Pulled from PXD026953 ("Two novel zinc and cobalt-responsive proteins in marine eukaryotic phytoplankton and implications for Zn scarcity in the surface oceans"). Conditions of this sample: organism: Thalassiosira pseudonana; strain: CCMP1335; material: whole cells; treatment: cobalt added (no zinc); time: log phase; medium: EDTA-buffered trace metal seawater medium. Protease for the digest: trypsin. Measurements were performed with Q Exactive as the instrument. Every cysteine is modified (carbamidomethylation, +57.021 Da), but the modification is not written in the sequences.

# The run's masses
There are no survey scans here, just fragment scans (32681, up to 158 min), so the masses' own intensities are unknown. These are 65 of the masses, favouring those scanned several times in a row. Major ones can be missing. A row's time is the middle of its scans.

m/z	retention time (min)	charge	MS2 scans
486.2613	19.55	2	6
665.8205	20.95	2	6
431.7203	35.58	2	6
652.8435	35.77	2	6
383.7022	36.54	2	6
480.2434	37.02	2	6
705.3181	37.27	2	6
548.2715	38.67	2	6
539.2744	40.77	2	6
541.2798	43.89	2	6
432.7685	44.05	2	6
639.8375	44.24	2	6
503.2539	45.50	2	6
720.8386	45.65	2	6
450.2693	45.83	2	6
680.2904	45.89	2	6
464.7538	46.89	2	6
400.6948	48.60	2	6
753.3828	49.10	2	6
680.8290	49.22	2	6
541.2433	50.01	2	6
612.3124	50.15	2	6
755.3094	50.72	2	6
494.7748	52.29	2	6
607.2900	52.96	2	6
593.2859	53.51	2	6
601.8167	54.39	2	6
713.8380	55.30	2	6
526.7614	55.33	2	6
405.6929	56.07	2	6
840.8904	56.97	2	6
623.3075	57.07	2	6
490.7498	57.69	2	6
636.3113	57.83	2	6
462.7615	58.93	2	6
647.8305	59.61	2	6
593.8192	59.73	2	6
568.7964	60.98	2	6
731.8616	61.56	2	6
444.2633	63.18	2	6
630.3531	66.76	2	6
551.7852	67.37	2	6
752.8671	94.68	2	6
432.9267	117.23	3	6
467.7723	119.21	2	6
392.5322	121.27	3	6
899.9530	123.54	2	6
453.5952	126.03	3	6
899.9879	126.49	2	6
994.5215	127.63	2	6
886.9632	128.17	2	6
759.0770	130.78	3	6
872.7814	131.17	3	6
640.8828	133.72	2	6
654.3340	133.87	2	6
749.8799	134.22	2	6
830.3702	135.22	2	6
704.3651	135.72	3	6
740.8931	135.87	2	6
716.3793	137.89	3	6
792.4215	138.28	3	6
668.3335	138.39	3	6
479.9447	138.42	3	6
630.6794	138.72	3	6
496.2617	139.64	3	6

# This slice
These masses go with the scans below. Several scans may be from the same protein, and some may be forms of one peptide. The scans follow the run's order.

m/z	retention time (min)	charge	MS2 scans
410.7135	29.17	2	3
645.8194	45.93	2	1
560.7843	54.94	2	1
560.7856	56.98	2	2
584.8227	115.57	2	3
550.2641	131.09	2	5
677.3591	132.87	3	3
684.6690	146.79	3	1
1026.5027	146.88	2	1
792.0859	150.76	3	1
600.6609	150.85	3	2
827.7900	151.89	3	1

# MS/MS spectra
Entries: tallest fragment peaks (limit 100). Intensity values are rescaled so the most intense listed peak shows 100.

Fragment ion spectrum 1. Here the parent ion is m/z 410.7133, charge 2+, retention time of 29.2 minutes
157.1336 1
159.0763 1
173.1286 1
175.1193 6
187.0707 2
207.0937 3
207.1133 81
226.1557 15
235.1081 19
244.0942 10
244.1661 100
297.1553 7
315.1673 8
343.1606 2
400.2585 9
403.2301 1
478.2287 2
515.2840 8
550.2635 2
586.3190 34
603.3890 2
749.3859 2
Annotation: 244.1661 (y2+ +PK) | 400.2585 (y4+ +GV) | 515.2840 (y5+ +D) | 586.3190 (y6+ +A) | 749.3859 (y7+ +Y) | 235.1081 (b2+ +AY) | 226.1557 (y2-H2O+) | 207.1133 (a2+) | 159.0763 (internal AD-CO) | 187.0707 (internal AD) | 244.0942 (internal ADG) | 343.1606 (internal ADGV)
Candidates:
#1 AYADGVPK [99%]

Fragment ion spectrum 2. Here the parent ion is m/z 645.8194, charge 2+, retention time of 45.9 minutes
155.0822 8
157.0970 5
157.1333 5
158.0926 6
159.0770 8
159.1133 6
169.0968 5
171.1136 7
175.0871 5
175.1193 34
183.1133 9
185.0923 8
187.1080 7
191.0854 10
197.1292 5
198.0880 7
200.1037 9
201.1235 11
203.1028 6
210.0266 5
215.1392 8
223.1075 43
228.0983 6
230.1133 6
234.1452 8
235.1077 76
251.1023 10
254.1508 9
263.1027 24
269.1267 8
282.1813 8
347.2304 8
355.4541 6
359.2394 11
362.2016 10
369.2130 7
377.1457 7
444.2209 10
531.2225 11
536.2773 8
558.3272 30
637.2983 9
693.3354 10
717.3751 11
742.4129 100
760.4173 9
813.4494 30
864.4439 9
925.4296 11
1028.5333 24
Annotation: 362.2016 (y4+) | 558.3272 (y6+ +PV) | 742.4129 (y8+ +PS) | 813.4494 (y9+ +A) | 1028.5333 (y12+ +GGT) | 263.1027 (b2+ +DF) | 377.1457 (b4+ +GG) | 201.1235 (y2-NH3+) | 531.2225 (b6-H2O+) | 235.1077 (a2+) | 637.2983 (p-NH3++) | 157.0970 (internal PS-CO) | 159.0770 (internal GT) | 159.1133 (internal VS-CO) | 169.0968 (internal AP) | 185.0923 (internal PS) | 187.1080 (internal VS) | 197.1292 (internal PV) | 230.1133 (internal GTA)
Candidates:
#1 DFGGTAPSPVSGAK [90%]

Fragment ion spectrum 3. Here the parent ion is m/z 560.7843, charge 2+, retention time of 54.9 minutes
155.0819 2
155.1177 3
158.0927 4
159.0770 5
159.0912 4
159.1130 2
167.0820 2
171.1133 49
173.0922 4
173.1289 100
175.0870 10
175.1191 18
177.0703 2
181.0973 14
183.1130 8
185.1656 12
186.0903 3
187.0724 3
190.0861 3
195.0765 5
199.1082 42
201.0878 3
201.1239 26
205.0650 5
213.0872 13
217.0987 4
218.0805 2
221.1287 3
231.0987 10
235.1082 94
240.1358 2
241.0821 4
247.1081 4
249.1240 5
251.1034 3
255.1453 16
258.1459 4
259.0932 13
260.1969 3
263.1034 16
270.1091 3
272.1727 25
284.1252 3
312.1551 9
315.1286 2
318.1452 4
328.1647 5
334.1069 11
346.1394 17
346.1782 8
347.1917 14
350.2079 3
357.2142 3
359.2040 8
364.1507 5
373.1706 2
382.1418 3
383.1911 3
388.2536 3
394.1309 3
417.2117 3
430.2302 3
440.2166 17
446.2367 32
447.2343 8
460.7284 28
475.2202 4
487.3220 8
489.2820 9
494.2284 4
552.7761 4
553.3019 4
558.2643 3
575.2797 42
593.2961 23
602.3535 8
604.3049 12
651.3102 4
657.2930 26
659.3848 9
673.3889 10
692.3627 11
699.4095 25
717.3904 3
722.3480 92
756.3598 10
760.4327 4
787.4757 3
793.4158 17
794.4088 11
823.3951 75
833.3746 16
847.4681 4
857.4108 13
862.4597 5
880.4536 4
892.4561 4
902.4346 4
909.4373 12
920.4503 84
Annotation: 175.1191 (y1+ +R) | 272.1727 (y2+ +P) | 359.2040 (y3+ +S) | 446.2367 (y4+ +S) | 575.2797 (y5+ +E) | 722.3480 (y6+ +F) | 823.3951 (y7+ +T) | 920.4503 (y8+ +P) | 460.7284 (y8++) | 201.1239 (b2+ +SI) | 158.0927 (y1-NH3+) | 255.1453 (y2-NH3+) | 902.4346 (y8-H2O+) | 183.1130 (b2-H2O+) | 173.1289 (a2+) | 171.1133 (internal PT-CO) | 181.0973 (internal PT-H2O) | 199.1082 (internal PT) | 221.1287 (internal TF-CO) | 249.1240 (internal TF) | 328.1647 (internal PTF-H2O) | 346.1394 (internal FES-H2O) | 346.1782 (internal PTF) | 364.1507 (internal FES) | 475.2202 (internal PTFE)
Candidates:
#1 SIPTFESSPR [99%]
Likely co-fragmented peptide: QNYLDNSLR, 2+, precursor 561.78. Ions: 489.2820 (y4+) | 604.3049 (y5+) | 717.3904 (y6+) | 880.4536 (y7+)

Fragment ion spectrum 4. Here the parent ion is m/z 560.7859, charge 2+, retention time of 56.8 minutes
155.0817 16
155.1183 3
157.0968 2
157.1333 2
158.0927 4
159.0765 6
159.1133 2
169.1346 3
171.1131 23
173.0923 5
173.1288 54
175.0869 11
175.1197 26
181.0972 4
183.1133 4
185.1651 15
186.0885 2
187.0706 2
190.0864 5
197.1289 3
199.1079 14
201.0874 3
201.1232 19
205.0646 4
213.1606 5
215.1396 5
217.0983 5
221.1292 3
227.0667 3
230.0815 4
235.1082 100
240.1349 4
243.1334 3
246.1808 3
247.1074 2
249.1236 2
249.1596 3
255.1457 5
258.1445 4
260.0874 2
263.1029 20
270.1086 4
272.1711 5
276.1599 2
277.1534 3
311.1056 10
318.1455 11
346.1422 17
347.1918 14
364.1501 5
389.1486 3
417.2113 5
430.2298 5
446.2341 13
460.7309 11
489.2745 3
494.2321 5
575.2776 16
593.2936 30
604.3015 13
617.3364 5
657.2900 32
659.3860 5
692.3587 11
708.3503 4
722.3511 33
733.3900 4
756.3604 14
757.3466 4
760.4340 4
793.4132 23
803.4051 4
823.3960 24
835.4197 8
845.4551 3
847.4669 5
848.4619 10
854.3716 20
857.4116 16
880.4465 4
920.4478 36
The same precursor as scan 3, but 2 min later. Recurring here: that scan's y1+, y2+, y4+, y5+, y6+, y7+, y8+ and y8++.
Annotation: 175.1197 (y1+ +R) | 272.1711 (y2+ +P) | 446.2341 (y4+ +SS) | 575.2776 (y5+ +E) | 722.3511 (y6+ +F) | 823.3960 (y7+ +T) | 920.4478 (y8+ +P) | 460.7309 (y8++) | 201.1232 (b2+ +SI) | 158.0927 (y1-NH3+) | 255.1457 (y2-NH3+) | 183.1133 (b2-H2O+) | 173.1288 (a2+) | 346.1422 (internal FES-H2O) | 364.1501 (internal FES)
Candidates:
#1 SIPTFESSPR [99%]

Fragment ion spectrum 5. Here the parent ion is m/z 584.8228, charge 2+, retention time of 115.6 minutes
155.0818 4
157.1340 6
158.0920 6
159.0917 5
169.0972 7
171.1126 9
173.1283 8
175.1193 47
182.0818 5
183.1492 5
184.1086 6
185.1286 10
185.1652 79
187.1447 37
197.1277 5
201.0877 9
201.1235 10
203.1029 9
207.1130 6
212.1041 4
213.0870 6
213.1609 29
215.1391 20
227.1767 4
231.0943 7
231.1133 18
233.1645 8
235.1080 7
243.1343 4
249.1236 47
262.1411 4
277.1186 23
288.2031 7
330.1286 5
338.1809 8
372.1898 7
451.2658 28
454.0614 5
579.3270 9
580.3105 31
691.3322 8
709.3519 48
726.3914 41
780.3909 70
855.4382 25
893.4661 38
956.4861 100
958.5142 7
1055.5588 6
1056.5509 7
Annotation: 175.1193 (y1+ +R) | 288.2031 (y2+ +L) | 451.2658 (y3+ +Y) | 579.3270 (y4+ +Q) | 726.3914 (y5+ +F) | 855.4382 (y6+ +E) | 956.4861 (y7+ +T) | 1055.5588 (y8+ +V) | 213.1609 (b2+ +LV) | 158.0920 (y1-NH3+) | 185.1652 (a2+) | 173.1283 (internal VT-CO) | 201.1235 (internal VT) | 249.1236 (internal EF-CO) | 277.1186 (internal EF)
Candidates:
#1 LVTEFQYLR [99%]

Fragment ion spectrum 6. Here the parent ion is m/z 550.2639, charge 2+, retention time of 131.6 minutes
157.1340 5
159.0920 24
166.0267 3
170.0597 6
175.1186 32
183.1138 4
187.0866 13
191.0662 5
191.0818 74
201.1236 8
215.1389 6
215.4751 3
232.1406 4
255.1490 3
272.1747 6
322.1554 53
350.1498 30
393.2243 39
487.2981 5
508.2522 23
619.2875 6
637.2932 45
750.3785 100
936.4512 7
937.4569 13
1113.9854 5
Annotation: 175.1186 (y1+ +R) | 393.2243 (y3+ +FA) | 508.2522 (y4+ +D) | 637.2932 (y5+ +E) | 750.3785 (y6+ +I) | 936.4512 (y7+ +W) | 350.1498 (b2+ +YW) | 619.2875 (y5-H2O+) | 322.1554 (a2+) | 159.0920 (Imm-W)
Candidates:
#1 YWIEDFAR [99%]

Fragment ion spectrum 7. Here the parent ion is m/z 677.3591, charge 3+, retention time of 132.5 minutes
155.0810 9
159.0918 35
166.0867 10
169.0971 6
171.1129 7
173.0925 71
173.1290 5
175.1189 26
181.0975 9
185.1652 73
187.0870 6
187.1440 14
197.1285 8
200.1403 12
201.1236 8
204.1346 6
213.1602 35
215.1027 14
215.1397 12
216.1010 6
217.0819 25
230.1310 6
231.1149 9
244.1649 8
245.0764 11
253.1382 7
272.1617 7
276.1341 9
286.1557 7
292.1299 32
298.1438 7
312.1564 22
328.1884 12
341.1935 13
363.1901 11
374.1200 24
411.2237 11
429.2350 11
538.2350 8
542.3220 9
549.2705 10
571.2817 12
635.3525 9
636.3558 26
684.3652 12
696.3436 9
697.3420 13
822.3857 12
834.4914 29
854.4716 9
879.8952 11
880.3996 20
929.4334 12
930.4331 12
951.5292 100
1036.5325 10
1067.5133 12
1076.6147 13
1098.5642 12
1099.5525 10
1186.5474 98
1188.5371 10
Annotation: 204.1346 (y2+ +GK) | 341.1935 (y3+ +H) | 571.2817 (y5+ +TE) | 684.3652 (y6+ +L) | 854.4716 (y8+ +GI) | 951.5292 (y9+ +P) | 1098.5642 (y10+ +M[Oxidation]) | 213.1602 (b2+ +IV) | 328.1884 (b3+ +D) | 429.2350 (b4+ +T) | 542.3220 (b5+ +I) | 411.2237 (b4-H2O+) | 185.1652 (a2+) | 538.2350 (internal YQVM[Oxidation])
Candidates:
#1 IVDTIYQVM[Oxidation]PGILTEHGK [99%]

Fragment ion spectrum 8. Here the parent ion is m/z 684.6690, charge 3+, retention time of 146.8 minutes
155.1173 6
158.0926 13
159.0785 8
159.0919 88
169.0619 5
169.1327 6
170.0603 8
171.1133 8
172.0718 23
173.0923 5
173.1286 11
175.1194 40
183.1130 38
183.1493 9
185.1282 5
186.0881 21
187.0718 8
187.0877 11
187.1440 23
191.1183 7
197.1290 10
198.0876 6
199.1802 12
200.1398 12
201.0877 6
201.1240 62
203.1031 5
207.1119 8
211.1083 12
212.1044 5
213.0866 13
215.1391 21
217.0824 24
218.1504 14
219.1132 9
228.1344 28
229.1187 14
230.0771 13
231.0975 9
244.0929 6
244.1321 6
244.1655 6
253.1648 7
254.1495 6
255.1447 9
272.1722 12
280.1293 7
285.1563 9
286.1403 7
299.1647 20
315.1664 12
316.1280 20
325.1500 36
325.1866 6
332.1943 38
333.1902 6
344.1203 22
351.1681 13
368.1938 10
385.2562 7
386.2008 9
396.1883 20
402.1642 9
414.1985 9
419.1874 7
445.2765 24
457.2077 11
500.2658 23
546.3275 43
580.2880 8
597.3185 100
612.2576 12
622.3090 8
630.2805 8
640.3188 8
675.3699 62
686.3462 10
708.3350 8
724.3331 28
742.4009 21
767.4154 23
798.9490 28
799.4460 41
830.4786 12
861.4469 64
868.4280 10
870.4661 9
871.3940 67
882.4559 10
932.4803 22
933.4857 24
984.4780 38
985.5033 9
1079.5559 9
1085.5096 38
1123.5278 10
Annotation: 218.1504 (y2+ +AK) | 332.1943 (y3+ +N) | 445.2765 (y4+ +L) | 546.3275 (y5+ +T) | 675.3699 (y6+ +E) | 861.4469 (y7+ +W) | 932.4803 (y8+ +A) | 1079.5559 (y9+ +F) | 229.1187 (b2+ +EV) | 414.1985 (b4+ +NA) | 630.2805 (b6+ +DT) | 200.1398 (y2-H2O+) | 211.1083 (b2-H2O+) | 325.1500 (b3-H2O+) | 396.1883 (b4-H2O+) | 612.2576 (b6-H2O+) | 201.1240 (a2+) | 315.1664 (a3+) | 285.1563 (internal VNA) | 402.1642 (internal NADT) | 159.0919 (Imm-W) | 933.4857 (y8+ 13C)
Candidates:
#1 EVNADTITEFAWETLNAK [99%]

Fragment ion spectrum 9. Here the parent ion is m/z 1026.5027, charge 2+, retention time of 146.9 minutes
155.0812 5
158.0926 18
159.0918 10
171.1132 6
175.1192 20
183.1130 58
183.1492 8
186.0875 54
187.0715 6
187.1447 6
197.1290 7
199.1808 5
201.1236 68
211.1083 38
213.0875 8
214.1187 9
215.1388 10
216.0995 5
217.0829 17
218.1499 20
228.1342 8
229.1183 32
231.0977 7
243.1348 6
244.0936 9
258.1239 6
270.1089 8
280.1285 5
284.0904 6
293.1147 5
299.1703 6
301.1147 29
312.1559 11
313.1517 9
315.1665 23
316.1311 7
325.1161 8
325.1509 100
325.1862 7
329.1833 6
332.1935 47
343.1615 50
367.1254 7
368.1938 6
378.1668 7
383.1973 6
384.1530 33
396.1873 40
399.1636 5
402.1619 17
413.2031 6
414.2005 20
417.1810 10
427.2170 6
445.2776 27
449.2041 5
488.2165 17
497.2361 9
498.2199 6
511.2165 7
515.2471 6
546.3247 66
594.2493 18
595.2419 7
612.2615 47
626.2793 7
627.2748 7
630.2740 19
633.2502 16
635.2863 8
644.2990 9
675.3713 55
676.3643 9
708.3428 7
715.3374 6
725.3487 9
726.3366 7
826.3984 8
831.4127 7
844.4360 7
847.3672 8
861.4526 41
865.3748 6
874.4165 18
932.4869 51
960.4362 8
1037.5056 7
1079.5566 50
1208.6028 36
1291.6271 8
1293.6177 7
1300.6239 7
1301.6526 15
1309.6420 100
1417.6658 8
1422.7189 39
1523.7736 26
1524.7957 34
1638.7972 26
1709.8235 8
Same neutral mass as scan 8, at another charge and at about the same time. Recurring here: scan 8's y2+, y3+, y4+, y5+, y6+, y7+, y8+ and y9+.
Annotation: 218.1499 (y2+ +AK) | 332.1935 (y3+ +N) | 445.2776 (y4+ +L) | 546.3247 (y5+ +T) | 675.3713 (y6+ +E) | 861.4526 (y7+ +W) | 932.4869 (y8+ +A) | 1079.5566 (y9+ +F) | 1208.6028 (y10+ +E) | 1309.6420 (y11+ +T) | 1422.7189 (y12+ +I) | 1523.7736 (y13+ +T) | 1638.7972 (y14+ +D) | 1709.8235 (y15+ +A) | 229.1183 (b2+ +EV) | 343.1615 (b3+ +N) | 414.2005 (b4+ +A) | 630.2740 (b6+ +DT) | 1291.6271 (y11-H2O+) | 211.1083 (b2-H2O+) | 325.1509 (b3-H2O+) | 396.1873 (b4-H2O+) | 511.2165 (b5-H2O+) | 612.2615 (b6-H2O+) | 725.3487 (b7-H2O+) | 726.3366 (b7-NH3+) | 826.3984 (b8-H2O+) | 201.1236 (a2+) | 315.1665 (a3+) | 158.0926 (internal NA-CO) | 186.0875 (internal NA) | 187.0715 (internal AD) | 187.1447 (internal TI-CO) | 197.1290 (internal TI-H2O) | 213.0875 (internal TE-H2O) | 214.1187 (internal VN) | 215.1388 (internal TI) | 217.0829 (internal DT) | 228.1342 (internal LN) | 231.0977 (internal TE) | 258.1239 (internal AW) | 299.1703 (internal LNA) | 301.1147 (internal NAD) | 316.1311 (internal WE) | 329.1833 (internal TLN) | 378.1668 (internal TEF) | 402.1619 (internal NADT) | 449.2041 (internal TEFA) | 488.2165 (internal AWET) | 159.0918 (Imm-W)
Candidates:
#1 EVNADTITEFAWETLNAK [99%]

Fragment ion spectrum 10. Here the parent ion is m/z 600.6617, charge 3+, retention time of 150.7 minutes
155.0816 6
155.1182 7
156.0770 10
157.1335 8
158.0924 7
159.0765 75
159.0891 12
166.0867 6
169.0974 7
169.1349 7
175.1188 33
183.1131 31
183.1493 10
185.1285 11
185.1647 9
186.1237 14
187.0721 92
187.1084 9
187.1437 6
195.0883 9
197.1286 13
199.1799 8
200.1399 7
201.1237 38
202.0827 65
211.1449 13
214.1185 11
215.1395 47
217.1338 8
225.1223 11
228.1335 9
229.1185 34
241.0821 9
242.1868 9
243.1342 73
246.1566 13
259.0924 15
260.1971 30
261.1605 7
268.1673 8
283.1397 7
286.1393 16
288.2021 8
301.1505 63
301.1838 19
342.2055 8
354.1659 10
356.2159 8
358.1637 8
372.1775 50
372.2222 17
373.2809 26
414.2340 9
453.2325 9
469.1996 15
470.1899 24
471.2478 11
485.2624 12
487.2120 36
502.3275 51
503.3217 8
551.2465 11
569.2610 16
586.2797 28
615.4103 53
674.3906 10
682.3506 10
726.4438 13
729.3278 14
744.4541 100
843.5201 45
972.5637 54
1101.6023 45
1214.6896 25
Annotation: 260.1971 (y2+ +IK) | 373.2809 (y3+ +I) | 187.1437 (y3++) | 502.3275 (y4+ +E) | 615.4103 (y5+ +I) | 744.4541 (y6+ +E) | 843.5201 (y7+ +V) | 972.5637 (y8+ +E) | 1101.6023 (y9+ +E) | 1214.6896 (y10+ +L) | 187.0721 (b2+ +GE) | 286.1393 (b3+ +V) | 487.2120 (b5+ +SN) | 586.2797 (b6+ +V) | 242.1868 (y2-H2O+) | 726.4438 (y6-H2O+) | 469.1996 (b5-H2O+) | 470.1899 (b5-NH3+) | 569.2610 (b6-NH3+) | 682.3506 (b7-NH3+) | 159.0765 (a2+) | 169.0974 (internal VS-H2O) | 186.1237 (internal NV-CO) | 187.1084 (internal VS) | 201.1237 (internal EV-CO) | 202.0827 (internal SN) | 214.1185 (internal NV) | 215.1395 (internal LE-CO) | 225.1223 (internal LE-H2O) | 229.1185 (internal EV) | 241.0821 (internal EE-H2O) | 243.1342 (internal LE) | 259.0924 (internal EE) | 283.1397 (internal VSN-H2O) | 301.1505 (internal VSN) | 342.2055 (internal VLE) | 354.1659 (internal LEE-H2O) | 356.2159 (internal IEI) | 358.1637 (internal EEV) | 372.1775 (internal LEE) | 414.2340 (internal SNVL) | 471.2478 (internal VLEE) | 485.2624 (internal EIEI)
Candidates:
#1 GEVSNVLEEVEIEIIK [99%]

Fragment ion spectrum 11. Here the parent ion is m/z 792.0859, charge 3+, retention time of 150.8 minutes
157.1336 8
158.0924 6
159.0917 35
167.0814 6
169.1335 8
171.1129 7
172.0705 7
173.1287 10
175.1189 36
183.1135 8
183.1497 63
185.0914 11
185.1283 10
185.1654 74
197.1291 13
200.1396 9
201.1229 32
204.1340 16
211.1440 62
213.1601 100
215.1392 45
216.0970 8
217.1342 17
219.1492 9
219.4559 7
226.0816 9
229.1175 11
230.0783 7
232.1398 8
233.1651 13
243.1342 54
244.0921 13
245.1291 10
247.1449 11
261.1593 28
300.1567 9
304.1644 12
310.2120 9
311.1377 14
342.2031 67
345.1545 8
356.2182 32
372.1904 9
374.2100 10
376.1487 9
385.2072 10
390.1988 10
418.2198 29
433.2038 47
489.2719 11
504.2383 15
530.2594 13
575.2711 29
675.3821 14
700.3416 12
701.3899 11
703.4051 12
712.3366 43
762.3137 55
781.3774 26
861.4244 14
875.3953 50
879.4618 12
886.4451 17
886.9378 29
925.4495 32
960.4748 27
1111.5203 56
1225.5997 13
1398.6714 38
Annotation: 204.1340 (y2+ +GK) | 433.2038 (y5+ +GGD) | 504.2383 (y6+ +A) | 575.2711 (y7+ +A) | 712.3366 (y8+ +H) | 925.4495 (y10+ +NV) | 1111.5203 (y11+ +W) | 1398.6714 (y14+ +SSI) | 781.3774 (y15++ +Y) | 886.4451 (y17++ +PL) | 213.1601 (b2+ +VL) | 342.2031 (b3+ +E) | 185.1654 (a2+) | 230.0783 (internal GGD) | 356.2182 (internal LEL) | 372.1904 (internal ELF-H2O) | 374.2100 (internal PLY) | 390.1988 (internal ELF) | 159.0917 (Imm-W)
Candidates:
#1 VLELFPLYSSIWNVHAAGGDGK as its M+1 isotope [99%]

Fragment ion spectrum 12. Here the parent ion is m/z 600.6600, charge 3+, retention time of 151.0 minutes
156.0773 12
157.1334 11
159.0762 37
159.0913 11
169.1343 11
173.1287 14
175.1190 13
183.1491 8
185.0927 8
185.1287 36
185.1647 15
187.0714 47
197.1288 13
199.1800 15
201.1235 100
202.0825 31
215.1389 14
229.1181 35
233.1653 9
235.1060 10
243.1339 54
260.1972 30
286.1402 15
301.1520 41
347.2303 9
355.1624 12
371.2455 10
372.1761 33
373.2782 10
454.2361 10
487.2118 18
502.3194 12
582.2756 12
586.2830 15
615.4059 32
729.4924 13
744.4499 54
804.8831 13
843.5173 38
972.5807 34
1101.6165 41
Same precursor as scan 10 and at about the same time. The peaks in common include scan 10's b6+, y2+, y3+, y4+, y5+, y6+, y7+ and y9+.
Annotation: 260.1972 (y2+ +IK) | 373.2782 (y3+ +I) | 502.3194 (y4+ +E) | 615.4059 (y5+ +I) | 744.4499 (y6+ +E) | 843.5173 (y7+ +V) | 1101.6165 (y9+ +EE) | 187.0714 (b2+ +GE) | 286.1402 (b3+ +V) | 487.2118 (b5+ +SN) | 586.2830 (b6+ +V) | 355.1624 (b4-H2O+) | 159.0762 (a2+) | 301.1520 (internal VSN) | 372.1761 (internal LEE)
Candidates:
#1 GEVSNVLEEVEIEIIK [99%]

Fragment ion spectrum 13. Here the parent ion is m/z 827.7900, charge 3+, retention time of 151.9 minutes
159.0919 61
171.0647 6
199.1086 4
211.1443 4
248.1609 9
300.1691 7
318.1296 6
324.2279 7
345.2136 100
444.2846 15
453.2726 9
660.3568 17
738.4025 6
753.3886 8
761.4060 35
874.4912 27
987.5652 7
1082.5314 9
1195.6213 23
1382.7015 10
Annotation: 248.1609 (y2+ +TK) | 345.2136 (y3+ +P) | 444.2846 (y4+ +V) | 660.3568 (y6+ +SE) | 761.4060 (y7+ +T) | 874.4912 (y8+ +L) | 987.5652 (y9+ +L) | 1082.5314 (b11+) | 1195.6213 (b12+ +I) | 199.1086 (internal PT) | 211.1443 (internal PL) | 300.1691 (internal IW) | 318.1296 (internal TSE) | 324.2279 (internal PLL) | 453.2726 (internal EPLL) | 159.0919 (Imm-W)
Candidates:
#1 AGDGEPLLESLIWLLLTSEVPTK [90%]

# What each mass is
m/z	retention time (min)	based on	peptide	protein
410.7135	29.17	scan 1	AYADGVPK	CSN1
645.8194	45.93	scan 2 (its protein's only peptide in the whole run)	DFGGTAPSPVSGAK	Uncharacterized protein (B8CFE1) (rests on one peptide)
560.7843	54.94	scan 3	SIPTFESSPR	VAT3
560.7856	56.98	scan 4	SIPTFESSPR	VAT3
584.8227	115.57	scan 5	LVTEFQYLR	VAT3
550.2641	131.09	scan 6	YWIEDFAR	VAT3
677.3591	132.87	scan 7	IVDTIYQVM[Oxidation]PGILTEHGK	CSN1
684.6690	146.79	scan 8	EVNADTITEFAWETLNAK	CSN1
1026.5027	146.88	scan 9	EVNADTITEFAWETLNAK	CSN1
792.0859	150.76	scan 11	VLELFPLYSSIWNVHAAGGDGK as its M+1 isotope	VAT3
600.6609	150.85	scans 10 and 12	GEVSNVLEEVEIEIIK	VAT3
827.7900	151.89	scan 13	AGDGEPLLESLIWLLLTSEVPTK	CSN1

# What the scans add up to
- Scans 1, 7, 8, 9 and 13: 4 peptides of Citrate synthase (CSN1, B8CEG2, Thalassiosira pseudonana). These scans cover residues 113-135, 189-196, 328-345 and 382-399 of its 473 residues.
- Scans 3, 4, 5, 6, 10, 11 and 12: 5 peptides of V-type proton ATPase subunit (VAT3, B8CC80, Thalassiosira pseudonana). These scans cover residues 77-85, 141-150, 180-195, 201-208 and 285-306 of its 383 residues.